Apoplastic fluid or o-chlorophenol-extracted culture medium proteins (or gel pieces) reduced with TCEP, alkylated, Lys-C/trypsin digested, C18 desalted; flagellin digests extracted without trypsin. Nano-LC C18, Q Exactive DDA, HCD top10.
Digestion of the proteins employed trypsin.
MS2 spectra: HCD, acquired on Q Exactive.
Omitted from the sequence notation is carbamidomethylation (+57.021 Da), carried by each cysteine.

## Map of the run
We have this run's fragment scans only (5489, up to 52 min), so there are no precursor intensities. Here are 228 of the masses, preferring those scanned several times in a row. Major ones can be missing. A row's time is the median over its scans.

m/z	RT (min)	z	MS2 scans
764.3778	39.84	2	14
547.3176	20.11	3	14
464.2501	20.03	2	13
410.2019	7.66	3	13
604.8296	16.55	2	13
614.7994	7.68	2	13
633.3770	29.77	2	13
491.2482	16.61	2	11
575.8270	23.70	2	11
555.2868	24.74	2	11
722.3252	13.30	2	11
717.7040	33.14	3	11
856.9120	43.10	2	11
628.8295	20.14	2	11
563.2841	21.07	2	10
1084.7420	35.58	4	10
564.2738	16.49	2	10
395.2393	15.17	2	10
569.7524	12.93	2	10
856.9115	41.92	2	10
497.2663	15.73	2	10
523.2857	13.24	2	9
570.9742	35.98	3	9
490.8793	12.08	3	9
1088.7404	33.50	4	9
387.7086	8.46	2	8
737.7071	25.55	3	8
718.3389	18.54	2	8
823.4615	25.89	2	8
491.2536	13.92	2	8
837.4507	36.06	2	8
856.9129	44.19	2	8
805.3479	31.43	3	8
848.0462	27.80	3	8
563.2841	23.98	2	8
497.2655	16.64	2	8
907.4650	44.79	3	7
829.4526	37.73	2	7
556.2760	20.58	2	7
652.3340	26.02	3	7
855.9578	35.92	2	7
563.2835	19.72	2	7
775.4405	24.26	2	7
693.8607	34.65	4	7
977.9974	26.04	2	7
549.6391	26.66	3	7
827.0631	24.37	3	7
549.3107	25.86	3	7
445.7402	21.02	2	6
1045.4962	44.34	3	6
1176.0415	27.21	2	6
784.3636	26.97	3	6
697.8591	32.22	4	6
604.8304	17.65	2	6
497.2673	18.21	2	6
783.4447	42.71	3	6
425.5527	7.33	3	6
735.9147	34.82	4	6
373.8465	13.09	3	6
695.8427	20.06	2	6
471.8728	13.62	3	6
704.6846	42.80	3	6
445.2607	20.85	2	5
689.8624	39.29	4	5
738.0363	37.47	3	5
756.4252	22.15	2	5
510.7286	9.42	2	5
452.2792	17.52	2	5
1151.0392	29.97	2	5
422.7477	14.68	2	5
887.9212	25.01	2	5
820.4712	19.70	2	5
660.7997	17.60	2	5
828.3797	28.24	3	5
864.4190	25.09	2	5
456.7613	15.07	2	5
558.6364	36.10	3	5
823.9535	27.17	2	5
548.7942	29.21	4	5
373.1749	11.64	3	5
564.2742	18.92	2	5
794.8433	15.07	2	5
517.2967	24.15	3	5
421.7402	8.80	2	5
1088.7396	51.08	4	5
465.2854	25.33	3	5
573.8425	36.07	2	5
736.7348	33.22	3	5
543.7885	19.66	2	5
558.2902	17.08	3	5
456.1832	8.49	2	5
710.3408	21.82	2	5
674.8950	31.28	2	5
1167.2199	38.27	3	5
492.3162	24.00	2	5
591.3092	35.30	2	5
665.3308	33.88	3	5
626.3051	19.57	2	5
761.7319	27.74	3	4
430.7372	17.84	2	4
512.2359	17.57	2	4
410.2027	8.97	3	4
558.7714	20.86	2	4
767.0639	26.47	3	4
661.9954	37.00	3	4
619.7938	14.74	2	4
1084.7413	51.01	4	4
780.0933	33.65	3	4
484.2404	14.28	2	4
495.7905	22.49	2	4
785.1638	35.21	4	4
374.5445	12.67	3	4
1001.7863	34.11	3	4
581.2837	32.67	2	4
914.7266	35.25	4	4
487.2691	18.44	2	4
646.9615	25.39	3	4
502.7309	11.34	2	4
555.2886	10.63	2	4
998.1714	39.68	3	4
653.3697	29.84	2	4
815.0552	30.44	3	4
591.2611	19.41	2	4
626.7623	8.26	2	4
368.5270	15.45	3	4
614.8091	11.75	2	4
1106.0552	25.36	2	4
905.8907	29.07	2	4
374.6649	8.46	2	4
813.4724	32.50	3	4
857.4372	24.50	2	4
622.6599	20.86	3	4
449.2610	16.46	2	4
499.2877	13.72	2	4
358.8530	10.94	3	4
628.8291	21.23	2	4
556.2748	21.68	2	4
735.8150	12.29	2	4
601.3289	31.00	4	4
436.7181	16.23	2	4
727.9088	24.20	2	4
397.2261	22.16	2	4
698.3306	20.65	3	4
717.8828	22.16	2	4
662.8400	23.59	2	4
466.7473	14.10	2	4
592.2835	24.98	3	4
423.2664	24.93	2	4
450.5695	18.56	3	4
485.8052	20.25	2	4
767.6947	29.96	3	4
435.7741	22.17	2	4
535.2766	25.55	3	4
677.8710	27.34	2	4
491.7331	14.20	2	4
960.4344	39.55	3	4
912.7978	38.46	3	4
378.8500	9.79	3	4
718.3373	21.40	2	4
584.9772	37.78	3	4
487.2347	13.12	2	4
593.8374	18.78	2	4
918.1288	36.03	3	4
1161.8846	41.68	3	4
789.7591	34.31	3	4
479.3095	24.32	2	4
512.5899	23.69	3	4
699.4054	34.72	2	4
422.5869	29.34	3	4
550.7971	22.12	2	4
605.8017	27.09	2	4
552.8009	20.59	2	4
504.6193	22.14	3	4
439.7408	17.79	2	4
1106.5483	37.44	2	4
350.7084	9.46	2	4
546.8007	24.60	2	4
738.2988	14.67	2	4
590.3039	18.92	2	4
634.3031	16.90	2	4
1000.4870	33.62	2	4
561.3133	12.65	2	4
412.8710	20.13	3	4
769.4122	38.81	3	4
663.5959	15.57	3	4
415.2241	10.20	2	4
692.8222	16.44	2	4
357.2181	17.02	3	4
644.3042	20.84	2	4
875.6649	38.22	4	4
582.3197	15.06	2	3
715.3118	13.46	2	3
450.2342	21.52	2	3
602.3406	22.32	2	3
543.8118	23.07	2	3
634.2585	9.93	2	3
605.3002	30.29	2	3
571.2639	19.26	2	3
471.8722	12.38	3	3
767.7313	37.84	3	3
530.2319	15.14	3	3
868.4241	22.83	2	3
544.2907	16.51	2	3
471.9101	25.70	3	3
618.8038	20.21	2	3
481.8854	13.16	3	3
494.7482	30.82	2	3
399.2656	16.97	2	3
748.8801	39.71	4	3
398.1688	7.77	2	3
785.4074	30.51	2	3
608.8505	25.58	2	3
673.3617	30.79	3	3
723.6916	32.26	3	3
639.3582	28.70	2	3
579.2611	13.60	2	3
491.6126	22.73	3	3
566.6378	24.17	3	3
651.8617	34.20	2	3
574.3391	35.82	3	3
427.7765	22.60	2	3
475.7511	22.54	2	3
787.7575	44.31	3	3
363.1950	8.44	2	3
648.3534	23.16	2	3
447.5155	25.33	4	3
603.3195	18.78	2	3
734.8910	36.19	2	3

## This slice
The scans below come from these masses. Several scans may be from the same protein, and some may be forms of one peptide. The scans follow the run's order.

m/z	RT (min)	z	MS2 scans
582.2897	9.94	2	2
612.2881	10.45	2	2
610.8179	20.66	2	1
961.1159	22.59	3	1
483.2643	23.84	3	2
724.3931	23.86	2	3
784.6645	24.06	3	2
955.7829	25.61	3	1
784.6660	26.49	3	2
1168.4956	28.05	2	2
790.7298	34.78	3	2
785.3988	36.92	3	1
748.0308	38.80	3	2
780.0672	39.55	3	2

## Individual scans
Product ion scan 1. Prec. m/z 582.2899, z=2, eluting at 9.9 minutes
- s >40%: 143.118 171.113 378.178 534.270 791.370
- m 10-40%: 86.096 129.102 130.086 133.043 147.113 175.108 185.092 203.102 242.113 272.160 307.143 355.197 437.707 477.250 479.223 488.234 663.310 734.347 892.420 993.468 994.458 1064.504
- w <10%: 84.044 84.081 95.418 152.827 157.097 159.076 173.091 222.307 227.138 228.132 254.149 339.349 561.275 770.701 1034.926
Annotation: {"147.113": "y1", "307.143": "y2", "378.178": "y3", "477.250": "y4", "534.270": "y5", "663.310": "y6", "734.347": "y7", "791.370": "y8", "892.420": "y9", "993.468": "y10", "1064.504": "y11", "171.113": "b2", "272.160": "b3", "129.102": "y1-H2O", "130.086": "y1-NH3", "437.707": "y9-H2O(2+)", "488.234": "y10-H2O(2+)", "254.149": "b3-H2O", "355.197": "b4-H2O", "143.118": "a2", "157.097": "int GV", "159.076": "int TG", "173.091": "int AT", "175.108": "int TT-CO", "185.092": "int TT-H2O", "203.102": "int TT", "84.044": "immonium E-H2O", "84.081": "immonium K-NH3", "133.043": "immonium C(cam)"}
Putative peptide: VATTGAEGVACK (99%)
From: Thaumatin-like protein 1 (At4g36010, A0A178V2D1, Arabidopsis thaliana)

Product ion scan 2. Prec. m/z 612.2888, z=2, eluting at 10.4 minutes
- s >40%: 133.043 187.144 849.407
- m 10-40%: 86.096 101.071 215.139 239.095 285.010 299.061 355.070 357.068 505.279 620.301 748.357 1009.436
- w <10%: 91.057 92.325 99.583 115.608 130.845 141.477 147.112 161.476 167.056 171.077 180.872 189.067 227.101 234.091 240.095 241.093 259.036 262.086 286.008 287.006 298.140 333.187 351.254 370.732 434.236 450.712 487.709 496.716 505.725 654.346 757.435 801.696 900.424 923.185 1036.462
Annotation: {"333.187": "y3", "434.236": "y4", "505.279": "y5", "620.301": "y6", "748.357": "y7", "849.407": "y8", "1009.436": "y9", "215.139": "b2", "187.144": "a2", "234.091": "int CT-CO", "262.086": "int CT", "86.096": "immonium L/I", "101.071": "immonium Q", "133.043": "immonium C(cam)"}
Putative peptide: TLCTQDATTGR (99%)
From: Thaumatin-like protein 1 (At4g36010, A0A178V2D1, Arabidopsis thaliana)

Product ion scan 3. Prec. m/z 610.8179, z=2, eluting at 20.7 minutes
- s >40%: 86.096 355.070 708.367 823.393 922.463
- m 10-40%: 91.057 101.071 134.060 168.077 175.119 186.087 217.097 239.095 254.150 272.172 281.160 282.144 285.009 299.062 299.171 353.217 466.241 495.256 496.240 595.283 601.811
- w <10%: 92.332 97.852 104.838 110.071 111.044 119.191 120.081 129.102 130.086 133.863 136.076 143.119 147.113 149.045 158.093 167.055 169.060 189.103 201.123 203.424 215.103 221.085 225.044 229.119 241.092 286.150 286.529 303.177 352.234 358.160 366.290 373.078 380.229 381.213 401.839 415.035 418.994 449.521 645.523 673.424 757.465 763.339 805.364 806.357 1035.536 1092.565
Annotation: {"175.119": "y1", "303.177": "y2", "466.241": "y3", "595.283": "y4", "708.367": "y5", "823.393": "y6", "922.463": "y7", "1092.565": "y9", "186.087": "b2", "299.171": "b3", "286.150": "y2-NH3", "168.077": "b2-H2O", "169.060": "b2-NH3", "281.160": "b3-H2O", "282.144": "b3-NH3", "380.229": "b4-H2O", "381.213": "b4-NH3", "495.256": "b5-H2O", "496.240": "b5-NH3", "101.071": "a1", "158.093": "a2", "601.811": "precursor-H2O(2+)", "201.123": "int DI-CO", "215.103": "int VD", "229.119": "int DI", "358.160": "int DIE", "86.096": "immonium L/I", "136.076": "immonium Y"}
Putative peptide: QGIVDIEYQR (99%)
From: Expansin-like A1 (EXLA1, Q9LZT4, Arabidopsis thaliana)

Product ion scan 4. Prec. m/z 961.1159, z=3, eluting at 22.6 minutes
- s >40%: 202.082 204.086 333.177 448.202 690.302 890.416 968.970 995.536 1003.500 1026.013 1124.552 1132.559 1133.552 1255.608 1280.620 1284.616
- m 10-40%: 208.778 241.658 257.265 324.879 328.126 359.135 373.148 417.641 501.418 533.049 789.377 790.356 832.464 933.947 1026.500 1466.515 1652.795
Annotation: {"333.177": "y3", "448.202": "y4", "690.302": "y6", "789.377": "y7", "890.416": "y8", "1003.500": "y9", "1132.559": "y10", "968.970": "y18(2+)", "202.082": "b2", "373.148": "b4", "1124.552": "y21-NH3(2+)", "359.135": "int PM(ox)N"}
Putative peptide: SNNGPM(ox)NTLATDGANKFELTVQNDGEK (90%)
From: Fasciclin-like arabinogalactan protein 1 (FLA1, Q9FM65, Arabidopsis thaliana)

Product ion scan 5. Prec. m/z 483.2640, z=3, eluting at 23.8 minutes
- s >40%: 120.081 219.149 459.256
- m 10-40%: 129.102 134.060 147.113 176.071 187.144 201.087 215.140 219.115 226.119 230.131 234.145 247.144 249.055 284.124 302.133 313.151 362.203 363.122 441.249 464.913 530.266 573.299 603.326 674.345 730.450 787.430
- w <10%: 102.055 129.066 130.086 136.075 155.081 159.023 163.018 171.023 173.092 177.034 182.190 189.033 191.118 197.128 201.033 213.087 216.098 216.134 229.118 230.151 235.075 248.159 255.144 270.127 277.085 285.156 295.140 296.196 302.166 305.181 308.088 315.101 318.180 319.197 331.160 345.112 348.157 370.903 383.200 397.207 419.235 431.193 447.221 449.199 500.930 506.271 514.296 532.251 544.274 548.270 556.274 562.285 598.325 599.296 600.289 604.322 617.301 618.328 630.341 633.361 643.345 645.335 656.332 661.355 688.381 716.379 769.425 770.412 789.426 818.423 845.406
Annotation: {"147.113": "y1", "234.145": "y2", "305.181": "y3", "362.203": "y4", "459.256": "y5", "230.131": "y5(2+)", "573.299": "y6", "674.345": "y7", "787.430": "y8", "247.144": "b2", "318.180": "b3", "447.221": "b4", "548.270": "b5", "661.355": "b6", "129.102": "y1-H2O", "130.086": "y1-NH3", "216.134": "y2-H2O", "173.092": "y4-NH3(2+)", "441.249": "y5-H2O", "556.274": "y6-NH3", "656.332": "y7-H2O", "769.425": "y8-H2O", "770.412": "y8-NH3", "530.266": "b5-H2O", "643.345": "b6-H2O", "219.149": "a2", "633.361": "a6", "129.066": "int GA", "155.081": "int PG", "187.144": "int TL-CO", "197.128": "int TL-H2O", "201.087": "int AE", "215.140": "int TL", "216.098": "int TN", "226.119": "int PGA", "284.124": "int AET-H2O", "295.140": "int TNP-H2O", "302.133": "int AET", "313.151": "int TNP", "348.157": "int FAE", "102.055": "immonium E", "120.081": "immonium F"}
Putative peptide: VFAETLLTNPGASK (99%)
From: Fasciclin-like arabinogalactan protein 1 (FLA1, Q9FM65, Arabidopsis thaliana)

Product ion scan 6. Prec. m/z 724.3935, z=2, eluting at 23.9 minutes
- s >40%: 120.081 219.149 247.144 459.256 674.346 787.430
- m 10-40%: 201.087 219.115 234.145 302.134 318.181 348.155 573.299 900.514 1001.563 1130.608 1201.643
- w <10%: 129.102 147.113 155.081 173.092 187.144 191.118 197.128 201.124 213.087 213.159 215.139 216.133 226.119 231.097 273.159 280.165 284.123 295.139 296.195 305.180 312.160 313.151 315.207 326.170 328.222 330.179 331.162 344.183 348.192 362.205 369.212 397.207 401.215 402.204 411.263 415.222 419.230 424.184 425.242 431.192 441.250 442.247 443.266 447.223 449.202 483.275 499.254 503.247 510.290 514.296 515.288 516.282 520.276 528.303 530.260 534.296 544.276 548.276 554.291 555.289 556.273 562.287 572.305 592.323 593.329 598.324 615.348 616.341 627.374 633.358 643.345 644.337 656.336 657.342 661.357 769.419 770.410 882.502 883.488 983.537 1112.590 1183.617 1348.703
Same neutral mass as scan 5, in a different charge state and at about the same time. The peaks in common include that scan's y1, y2, y3, y4, y5, y6, y7 and y8.
Annotation: {"147.113": "y1", "234.145": "y2", "305.180": "y3", "362.205": "y4", "459.256": "y5", "573.299": "y6", "674.346": "y7", "787.430": "y8", "900.514": "y9", "1001.563": "y10", "1130.608": "y11", "1201.643": "y12", "1348.703": "y13", "247.144": "b2", "318.181": "b3", "447.223": "b4", "548.276": "b5", "661.357": "b6", "129.102": "y1-H2O", "216.133": "y2-H2O", "441.250": "y5-H2O", "555.289": "y6-H2O", "556.273": "y6-NH3", "656.336": "y7-H2O", "769.419": "y8-H2O", "770.410": "y8-NH3", "882.502": "y9-H2O", "883.488": "y9-NH3", "442.247": "y9-NH3(2+)", "1112.590": "y11-H2O", "592.323": "y12-H2O(2+)", "530.260": "b5-H2O", "643.345": "b6-H2O", "219.149": "a2", "419.230": "a4", "520.276": "a5", "633.358": "a6", "155.081": "int PG", "173.092": "int AE-CO", "187.144": "int TL-CO", "197.128": "int TL-H2O", "201.087": "int AE", "213.087": "int ET-H2O", "215.139": "int TL", "226.119": "int PGA", "231.097": "int ET", "284.123": "int AET-H2O", "295.139": "int TNP-H2O", "302.134": "int AET", "313.151": "int TNP", "326.170": "int ETL-H2O", "328.222": "int TLL", "344.183": "int ETL", "348.155": "int FAE", "415.222": "int AETL", "449.202": "int FAET", "120.081": "immonium F"}
Putative peptide: VFAETLLTNPGASK (99%)
From: Fasciclin-like arabinogalactan protein 1 (FLA1, Q9FM65, Arabidopsis thaliana)

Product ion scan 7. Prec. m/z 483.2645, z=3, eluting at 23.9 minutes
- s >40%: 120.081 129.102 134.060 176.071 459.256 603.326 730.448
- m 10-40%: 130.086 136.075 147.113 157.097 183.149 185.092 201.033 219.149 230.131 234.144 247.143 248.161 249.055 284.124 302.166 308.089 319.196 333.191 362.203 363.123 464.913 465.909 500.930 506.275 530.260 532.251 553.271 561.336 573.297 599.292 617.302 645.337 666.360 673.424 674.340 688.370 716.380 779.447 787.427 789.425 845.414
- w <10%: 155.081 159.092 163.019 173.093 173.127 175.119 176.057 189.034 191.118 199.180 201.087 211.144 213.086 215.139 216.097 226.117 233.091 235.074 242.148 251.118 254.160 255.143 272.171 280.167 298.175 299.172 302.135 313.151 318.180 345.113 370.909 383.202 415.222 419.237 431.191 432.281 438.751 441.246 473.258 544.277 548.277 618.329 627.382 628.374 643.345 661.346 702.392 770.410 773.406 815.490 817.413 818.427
The same neutral mass as scan 6, at another charge and at about the same time. Recurring here: scan 6's b6, y1, y2, y4, y5, y6, y7 and y8.
Annotation: {"147.113": "y1", "234.144": "y2", "362.203": "y4", "459.256": "y5", "230.131": "y5(2+)", "573.297": "y6", "674.340": "y7", "787.427": "y8", "247.143": "b2", "318.180": "b3", "661.346": "b6", "129.102": "y1-H2O", "130.086": "y1-NH3", "173.093": "y4-NH3(2+)", "441.246": "y5-H2O", "770.410": "y8-NH3", "530.260": "b5-H2O", "643.345": "b6-H2O", "219.149": "a2", "216.097": "int GAS", "226.117": "int PGA", "284.124": "int AET-H2O", "302.135": "int AET", "313.151": "int TNP", "120.081": "immonium F"}
Putative peptide: VFAETLLTNPGASK (99%)
From: Fasciclin-like arabinogalactan protein 1 (FLA1, Q9FM65, Arabidopsis thaliana)

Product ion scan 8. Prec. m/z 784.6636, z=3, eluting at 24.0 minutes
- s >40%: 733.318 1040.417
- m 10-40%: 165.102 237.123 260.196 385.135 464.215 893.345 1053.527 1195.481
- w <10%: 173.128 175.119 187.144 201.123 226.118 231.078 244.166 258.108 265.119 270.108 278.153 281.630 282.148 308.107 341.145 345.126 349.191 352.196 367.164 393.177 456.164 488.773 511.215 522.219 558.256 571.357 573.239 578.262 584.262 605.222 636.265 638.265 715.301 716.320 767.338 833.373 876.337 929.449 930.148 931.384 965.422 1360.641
Annotation: {"278.153": "y2", "349.191": "y3", "464.215": "y4", "636.265": "y6", "733.318": "y7", "367.164": "y7(2+)", "893.345": "y8", "1040.417": "y9", "265.119": "b2", "393.177": "b3", "522.219": "b4", "965.422": "b9", "715.301": "y7-H2O", "833.373": "b7-H2O", "237.123": "a2", "173.128": "int SL-CO", "201.123": "int SL", "258.108": "int QE", "270.108": "int PGD", "308.107": "int FC", "385.135": "int PGDD"}
Putative peptide: TYQESLEGGM(ox)TVFCPGDDAMK (99%)
From: Fasciclin-like arabinogalactan protein 1 (FLA1, Q9FM65, Arabidopsis thaliana)

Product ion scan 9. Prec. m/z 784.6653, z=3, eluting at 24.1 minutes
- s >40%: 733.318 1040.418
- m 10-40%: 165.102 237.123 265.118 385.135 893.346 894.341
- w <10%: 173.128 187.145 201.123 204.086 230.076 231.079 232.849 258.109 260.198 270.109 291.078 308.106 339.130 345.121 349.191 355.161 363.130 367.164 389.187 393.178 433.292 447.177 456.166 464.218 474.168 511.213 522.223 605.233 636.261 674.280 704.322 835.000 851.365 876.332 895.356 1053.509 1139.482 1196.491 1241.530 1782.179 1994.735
The same precursor as scan 8 and at about the same time. The peaks in common include scan 8's b4, y3, y4, y6, y7, y7(2+), y8 and y9.
Annotation: {"349.191": "y3", "464.218": "y4", "636.261": "y6", "733.318": "y7", "367.164": "y7(2+)", "893.346": "y8", "447.177": "y8(2+)", "1040.418": "y9", "1139.482": "y10", "265.118": "b2", "393.178": "b3", "522.223": "b4", "851.365": "b7", "876.332": "y8-NH3", "704.322": "b6-H2O", "1196.491": "b11-NH3", "237.123": "a2", "173.128": "int SL-CO", "201.123": "int SL", "258.109": "int QE", "270.109": "int PGD", "308.106": "int FC", "363.130": "int GGM(ox)T", "385.135": "int PGDD", "894.341": "y8 13C"}
Putative peptide: TYQESLEGGM(ox)TVFCPGDDAMK (99%)
From: Fasciclin-like arabinogalactan protein 1 (FLA1, Q9FM65, Arabidopsis thaliana)

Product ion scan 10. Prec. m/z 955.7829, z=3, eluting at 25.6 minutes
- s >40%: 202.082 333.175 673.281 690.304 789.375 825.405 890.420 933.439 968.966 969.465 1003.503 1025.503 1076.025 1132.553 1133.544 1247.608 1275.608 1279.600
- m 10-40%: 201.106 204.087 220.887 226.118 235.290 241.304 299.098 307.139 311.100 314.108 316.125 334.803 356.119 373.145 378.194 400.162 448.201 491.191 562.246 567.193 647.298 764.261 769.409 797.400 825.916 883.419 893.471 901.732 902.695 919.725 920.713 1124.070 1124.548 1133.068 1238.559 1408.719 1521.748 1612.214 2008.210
Relative to scan 4, this peptide measures about 16.00 Da lighter. The peaks in common include scan 4's y3, y4, y6, y7, y8, y9, y10 and y18(2+).
Annotation: {"333.175": "y3", "448.201": "y4", "562.246": "y5", "690.304": "y6", "789.375": "y7", "890.420": "y8", "1003.503": "y9", "1132.553": "y10", "1279.600": "y11", "1521.748": "y13", "825.405": "y15(2+)", "933.439": "y17(2+)", "968.966": "y18(2+)", "1025.503": "y19(2+)", "1076.025": "y20(2+)", "1133.068": "y21(2+)", "1275.608": "y24(2+)", "202.082": "b2", "316.125": "b3", "373.145": "b4", "673.281": "y6-NH3", "1124.548": "y21-NH3(2+)", "299.098": "b3-NH3", "356.119": "b4-NH3", "400.162": "int NGPM", "969.465": "y18(2+) 13C"}
Putative peptide: SNNGPMNTLATDGANKFELTVQNDGEK (99%)
From: Fasciclin-like arabinogalactan protein 1 (FLA1, Q9FM65, Arabidopsis thaliana)

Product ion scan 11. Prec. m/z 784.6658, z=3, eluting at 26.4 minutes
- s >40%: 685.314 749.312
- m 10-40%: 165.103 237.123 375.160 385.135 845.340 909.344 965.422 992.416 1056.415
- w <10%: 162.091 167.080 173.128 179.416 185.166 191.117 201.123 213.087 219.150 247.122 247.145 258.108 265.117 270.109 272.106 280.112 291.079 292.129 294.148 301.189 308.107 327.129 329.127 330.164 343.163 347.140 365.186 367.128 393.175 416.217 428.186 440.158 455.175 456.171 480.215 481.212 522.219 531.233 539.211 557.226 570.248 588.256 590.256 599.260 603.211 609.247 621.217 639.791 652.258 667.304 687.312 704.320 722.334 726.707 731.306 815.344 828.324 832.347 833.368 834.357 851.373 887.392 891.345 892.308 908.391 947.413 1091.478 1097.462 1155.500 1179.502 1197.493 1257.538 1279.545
Same precursor as scan 9, but 2 min later. A modification may sit on another residue here, which would move the fragments between the two sites. Recurring here: that scan's b2, b3, b4 and b7.
Annotation: {"294.148": "y2", "365.186": "y3", "480.215": "y4", "652.258": "y6", "749.312": "y7", "375.160": "y7(2+)", "909.344": "y8", "455.175": "y8(2+)", "1056.415": "y9", "265.117": "b2", "393.175": "b3", "522.219": "b4", "609.247": "b5", "722.334": "b6", "851.373": "b7", "908.391": "b8", "965.422": "b9", "1197.493": "b11", "301.189": "y3-CH4SO", "416.217": "y4-CH4SO", "685.314": "y7-CH4SO", "731.306": "y7-H2O", "343.163": "y7-CH4SO(2+)", "845.340": "y8-CH4SO", "891.345": "y8-H2O", "892.308": "y8-NH3", "992.416": "y9-CH4SO", "1091.478": "y10-CH4SO", "704.320": "b6-H2O", "833.368": "b7-H2O", "834.357": "b7-NH3", "947.413": "b9-H2O", "1179.502": "b11-H2O", "1279.545": "b12-NH3", "237.123": "a2", "173.128": "int SL-CO", "201.123": "int SL", "219.150": "int VF-CO", "247.145": "int VF", "258.108": "int QE", "270.109": "int PGD", "280.112": "int FC-CO", "292.129": "int YQ", "308.107": "int FC", "330.164": "int ESL", "347.140": "int GGMT", "385.135": "int PGDD", "456.171": "int PGDDA", "603.211": "int PGDDAM(ox)"}
Putative peptide: TYQESLEGGMTVFCPGDDAM(ox)K (99%)
From: Fasciclin-like arabinogalactan protein 1 (FLA1, Q9FM65, Arabidopsis thaliana)

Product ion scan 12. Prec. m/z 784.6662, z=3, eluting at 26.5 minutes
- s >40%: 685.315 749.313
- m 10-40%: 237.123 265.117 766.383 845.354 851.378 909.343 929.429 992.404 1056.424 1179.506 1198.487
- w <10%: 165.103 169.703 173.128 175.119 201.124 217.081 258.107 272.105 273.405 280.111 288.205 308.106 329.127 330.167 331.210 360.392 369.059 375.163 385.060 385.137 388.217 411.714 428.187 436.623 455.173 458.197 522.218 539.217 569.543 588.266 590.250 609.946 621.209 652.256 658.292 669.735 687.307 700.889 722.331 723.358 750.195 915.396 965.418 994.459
Same precursor as scan 11 and at about the same time. Shared peaks include that scan's b7, b9, y6, y7, y7(2+), y8, y8(2+) and y9.
Annotation: {"652.256": "y6", "749.313": "y7", "375.163": "y7(2+)", "909.343": "y8", "455.173": "y8(2+)", "1056.424": "y9", "265.117": "b2", "522.218": "b4", "722.331": "b6", "851.378": "b7", "965.418": "b9", "685.315": "y7-CH4SO", "1179.506": "b11-H2O", "237.123": "a2", "173.128": "int SL-CO", "201.124": "int SL", "217.081": "int ES", "258.107": "int QE", "280.111": "int FC-CO", "308.106": "int FC", "330.167": "int ESL", "385.137": "int PGDD"}
Putative peptide: TYQESLEGGMTVFCPGDDAM(ox)K (90%)
From: Fasciclin-like arabinogalactan protein 1 (FLA1, Q9FM65, Arabidopsis thaliana)

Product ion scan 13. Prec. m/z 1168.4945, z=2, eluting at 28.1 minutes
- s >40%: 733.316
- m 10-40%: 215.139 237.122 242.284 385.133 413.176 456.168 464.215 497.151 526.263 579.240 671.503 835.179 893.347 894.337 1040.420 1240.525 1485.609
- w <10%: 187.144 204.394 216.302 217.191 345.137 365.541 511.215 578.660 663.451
Compared with scan 8, this peptide measures about 15.99 Da lighter. The peaks in common include scan 8's y4, y7, y8 and y9.
Annotation: {"464.215": "y4", "579.240": "y5", "733.316": "y7", "893.347": "y8", "1040.420": "y9", "1240.525": "y11", "1485.609": "y14", "237.122": "a2", "345.137": "int QES", "385.133": "int PGDD", "456.168": "int PGDDA"}
Putative peptide: TYQESLEGGMTVFCPGDDAMK (90%)
From: Fasciclin-like arabinogalactan protein 1 (FLA1, Q9FM65, Arabidopsis thaliana)

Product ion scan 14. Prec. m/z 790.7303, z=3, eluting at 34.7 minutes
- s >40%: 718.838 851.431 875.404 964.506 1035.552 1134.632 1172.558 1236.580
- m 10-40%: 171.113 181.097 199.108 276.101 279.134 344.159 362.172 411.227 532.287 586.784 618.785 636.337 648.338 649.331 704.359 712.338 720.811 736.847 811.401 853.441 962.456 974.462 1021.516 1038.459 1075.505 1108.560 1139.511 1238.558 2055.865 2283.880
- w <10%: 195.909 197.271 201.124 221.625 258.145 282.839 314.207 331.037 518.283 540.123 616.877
Annotation: {"712.338": "y6", "875.404": "y7", "1038.459": "y8", "1139.511": "y9", "1236.580": "y10", "618.785": "y10(2+)", "1021.516": "y17(2+)", "258.145": "b2", "704.359": "b6", "851.431": "b7", "964.506": "b8", "1035.552": "b9", "518.283": "b9(2+)", "1134.632": "b10", "648.338": "y6-CH4SO", "811.401": "y7-CH4SO", "974.462": "y8-CH4SO", "586.784": "y10-CH4SO(2+)", "171.113": "int AV", "181.097": "int PT-H2O", "199.108": "int PT", "344.159": "int PTY-H2O", "362.172": "int PTY"}
Putative peptide: KEAFLDFLAVPTYYSM(ox)AM(ox)LK (99%)
From: Fasciclin-like arabinogalactan protein 1 (FLA1, Q9FM65, Arabidopsis thaliana)

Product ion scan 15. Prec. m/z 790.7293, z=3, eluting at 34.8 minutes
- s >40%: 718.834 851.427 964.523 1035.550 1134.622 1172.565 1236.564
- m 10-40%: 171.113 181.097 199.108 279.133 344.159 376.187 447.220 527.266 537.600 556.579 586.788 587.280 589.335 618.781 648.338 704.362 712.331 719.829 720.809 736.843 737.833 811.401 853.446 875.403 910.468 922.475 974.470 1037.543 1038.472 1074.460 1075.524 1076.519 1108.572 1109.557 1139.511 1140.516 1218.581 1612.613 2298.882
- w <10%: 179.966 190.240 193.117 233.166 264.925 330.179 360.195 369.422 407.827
Same precursor as scan 14 and at about the same time. The peaks in common include that scan's b9, b10, y6, y7, y8, y9, y10 and y10(2+).
Annotation: {"712.331": "y6", "875.403": "y7", "1038.472": "y8", "1139.511": "y9", "1236.564": "y10", "618.781": "y10(2+)", "589.335": "b5", "704.362": "b6", "851.427": "b7", "964.523": "b8", "1035.550": "b9", "1134.622": "b10", "648.338": "y6-CH4SO", "811.401": "y7-CH4SO", "974.470": "y8-CH4SO", "1172.565": "y10-CH4SO", "586.788": "y10-CH4SO(2+)", "376.187": "int FLD", "447.220": "int AFLD", "1140.516": "y9 13C"}
Putative peptide: KEAFLDFLAVPTYYSM(ox)AM(ox)LK (99%)
From: Fasciclin-like arabinogalactan protein 1 (FLA1, Q9FM65, Arabidopsis thaliana)

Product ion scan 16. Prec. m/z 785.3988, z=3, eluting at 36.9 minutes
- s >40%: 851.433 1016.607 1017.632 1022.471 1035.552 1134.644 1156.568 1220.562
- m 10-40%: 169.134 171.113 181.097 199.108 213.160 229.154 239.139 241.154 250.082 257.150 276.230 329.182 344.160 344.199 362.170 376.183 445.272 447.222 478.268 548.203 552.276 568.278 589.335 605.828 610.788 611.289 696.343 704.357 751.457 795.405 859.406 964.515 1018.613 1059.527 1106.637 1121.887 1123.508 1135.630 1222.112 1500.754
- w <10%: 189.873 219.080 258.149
Compared with scan 15, this peptide measures about 15.99 Da lighter. Shared peaks include that scan's b5, b6, b7, b8 and b9. Moved by the same mass: scan 15's y6 to 696.343, y7 to 859.406, y8 to 1022.471, y9 to 1123.508, y10 to 1220.562.
Annotation: {"478.268": "y4", "696.343": "y6", "859.406": "y7", "1022.471": "y8", "1123.508": "y9", "1220.562": "y10", "610.788": "y10(2+)", "329.182": "b3", "589.335": "b5", "704.357": "b6", "851.433": "b7", "964.515": "b8", "1035.552": "b9", "795.405": "y7-CH4SO", "1156.568": "y10-CH4SO", "171.113": "int AV", "181.097": "int PT-H2O", "199.108": "int PT", "219.080": "int SM", "344.160": "int PTY-H2O", "362.170": "int PTY", "447.222": "int AFLD", "611.289": "y10(2+) 13C"}
Putative peptide: KEAFLDFLAVPTYYSMAM(ox)LK (95%)
From: Fasciclin-like arabinogalactan protein 1 (FLA1, Q9FM65, Arabidopsis thaliana)

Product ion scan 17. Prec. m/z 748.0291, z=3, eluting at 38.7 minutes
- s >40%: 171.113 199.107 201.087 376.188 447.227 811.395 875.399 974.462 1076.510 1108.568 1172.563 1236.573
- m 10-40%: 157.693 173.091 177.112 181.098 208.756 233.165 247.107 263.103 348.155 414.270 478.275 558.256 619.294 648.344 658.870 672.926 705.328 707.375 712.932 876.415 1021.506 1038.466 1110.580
Compared with scan 15, this peptide measures about 128.10 Da lighter. The peaks in common include that scan's y7, y8 and y10.
Annotation: {"478.275": "y4", "875.399": "y7", "1038.466": "y8", "1236.573": "y10", "1021.506": "y17(2+)", "201.087": "b2", "348.155": "b3", "414.270": "y4-CH4SO", "648.344": "y6-CH4SO", "974.462": "y8-CH4SO", "1172.563": "y10-CH4SO", "558.256": "b5-H2O", "705.328": "b6-H2O", "173.091": "a2", "376.188": "int FLD", "447.227": "int AFLD"}
Putative peptide: EAFLDFLAVPTYYSM(ox)AM(ox)LK (90%)
From: Fasciclin-like arabinogalactan protein 1 (FLA1, Q9FM65, Arabidopsis thaliana)

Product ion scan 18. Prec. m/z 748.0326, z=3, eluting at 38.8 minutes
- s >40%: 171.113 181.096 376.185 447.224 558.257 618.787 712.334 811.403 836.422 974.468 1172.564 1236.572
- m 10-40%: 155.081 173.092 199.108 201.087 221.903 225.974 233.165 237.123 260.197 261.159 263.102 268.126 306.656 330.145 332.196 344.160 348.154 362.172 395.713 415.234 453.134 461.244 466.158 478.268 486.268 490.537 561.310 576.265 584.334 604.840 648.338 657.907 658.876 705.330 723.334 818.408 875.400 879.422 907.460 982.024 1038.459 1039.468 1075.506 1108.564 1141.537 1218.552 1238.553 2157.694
Same precursor as scan 17 and at about the same time. Recurring here: scan 17's b2, b3, y4, y7, y8 and y10.
Annotation: {"260.197": "y2", "478.268": "y4", "712.334": "y6", "875.400": "y7", "1038.459": "y8", "1236.572": "y10", "618.787": "y10(2+)", "201.087": "b2", "348.154": "b3", "461.244": "b4", "576.265": "b5", "723.334": "b6", "836.422": "b7", "907.460": "b8", "561.310": "y5-CH4SO", "648.338": "y6-CH4SO", "811.403": "y7-CH4SO", "974.468": "y8-CH4SO", "1075.506": "y9-CH4SO", "1172.564": "y10-CH4SO", "1218.552": "y10-H2O", "330.145": "b3-H2O", "558.257": "b5-H2O", "705.330": "b6-H2O", "818.408": "b7-H2O", "173.092": "a2", "332.196": "int AFL", "344.160": "int PTY-H2O", "362.172": "int PTY", "376.185": "int FLD", "447.224": "int AFLD", "1039.468": "y8 13C"}
Putative peptide: EAFLDFLAVPTYYSM(ox)AM(ox)LK (99%)
From: Fasciclin-like arabinogalactan protein 1 (FLA1, Q9FM65, Arabidopsis thaliana)

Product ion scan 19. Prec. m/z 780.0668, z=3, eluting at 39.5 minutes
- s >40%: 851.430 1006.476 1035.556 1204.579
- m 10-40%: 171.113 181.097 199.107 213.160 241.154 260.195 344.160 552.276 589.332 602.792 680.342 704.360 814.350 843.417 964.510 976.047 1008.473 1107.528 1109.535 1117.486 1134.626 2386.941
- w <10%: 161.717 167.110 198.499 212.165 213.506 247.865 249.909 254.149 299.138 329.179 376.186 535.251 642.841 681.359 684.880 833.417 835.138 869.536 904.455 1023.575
Compared with scan 16, this peptide measures about 16.00 Da lighter. The peaks in common include that scan's b3, b5, b6, b7, b8 and b9. Shifted by that mass: scan 16's y6 to 680.342, y7 to 843.417, y8 to 1006.476, y9 to 1107.528, y10 to 1204.579.
Annotation: {"260.195": "y2", "680.342": "y6", "843.417": "y7", "1006.476": "y8", "1107.528": "y9", "1204.579": "y10", "602.792": "y10(2+)", "329.179": "b3", "589.332": "b5", "704.360": "b6", "851.430": "b7", "964.510": "b8", "1035.556": "b9", "1134.626": "b10", "833.417": "b7-H2O", "171.113": "int AV", "181.097": "int PT-H2O", "199.107": "int PT", "376.186": "int FLD"}
Putative peptide: KEAFLDFLAVPTYYSMAMLK (99%)
From: Fasciclin-like arabinogalactan protein 1 (FLA1, Q9FM65, Arabidopsis thaliana)

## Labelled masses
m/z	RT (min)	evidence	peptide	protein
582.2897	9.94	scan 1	VATTGAEGVACK	Thaumatin-like protein 1 (A0A178V2D1)
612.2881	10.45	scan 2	TLCTQDATTGR	Thaumatin-like protein 1 (A0A178V2D1)
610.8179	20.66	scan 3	QGIVDIEYQR	EXLA1
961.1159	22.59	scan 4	SNNGPM(ox)NTLATDGANKFELTVQNDGEK	FLA1
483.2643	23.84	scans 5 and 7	VFAETLLTNPGASK	FLA1
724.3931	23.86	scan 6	VFAETLLTNPGASK	FLA1
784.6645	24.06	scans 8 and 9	TYQESLEGGM(ox)TVFCPGDDAMK	FLA1
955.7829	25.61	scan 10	SNNGPMNTLATDGANKFELTVQNDGEK	FLA1
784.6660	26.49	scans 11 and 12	TYQESLEGGMTVFCPGDDAM(ox)K	FLA1
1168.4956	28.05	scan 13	TYQESLEGGMTVFCPGDDAMK	FLA1
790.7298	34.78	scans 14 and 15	KEAFLDFLAVPTYYSM(ox)AM(ox)LK	FLA1
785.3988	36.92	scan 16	KEAFLDFLAVPTYYSMAM(ox)LK	FLA1
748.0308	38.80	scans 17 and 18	EAFLDFLAVPTYYSM(ox)AM(ox)LK	FLA1
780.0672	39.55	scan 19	KEAFLDFLAVPTYYSMAMLK	FLA1

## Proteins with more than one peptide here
- Scans 1 and 2: 2 peptides of Thaumatin-like protein 1 (At4g36010, A0A178V2D1, Arabidopsis thaliana). These scans cover residues 77-87 and 175-186 of its 301 residues.
- Scans 4, 5, 6, 7, 8, 9, 10, 11, 12, 13, 14, 15, 16, 17, 18 and 19: 5 peptides of Fasciclin-like arabinogalactan protein 1 (FLA1, Q9FM65, Arabidopsis thaliana). These scans cover residues 198-232 and 246-292 of its 424 residues.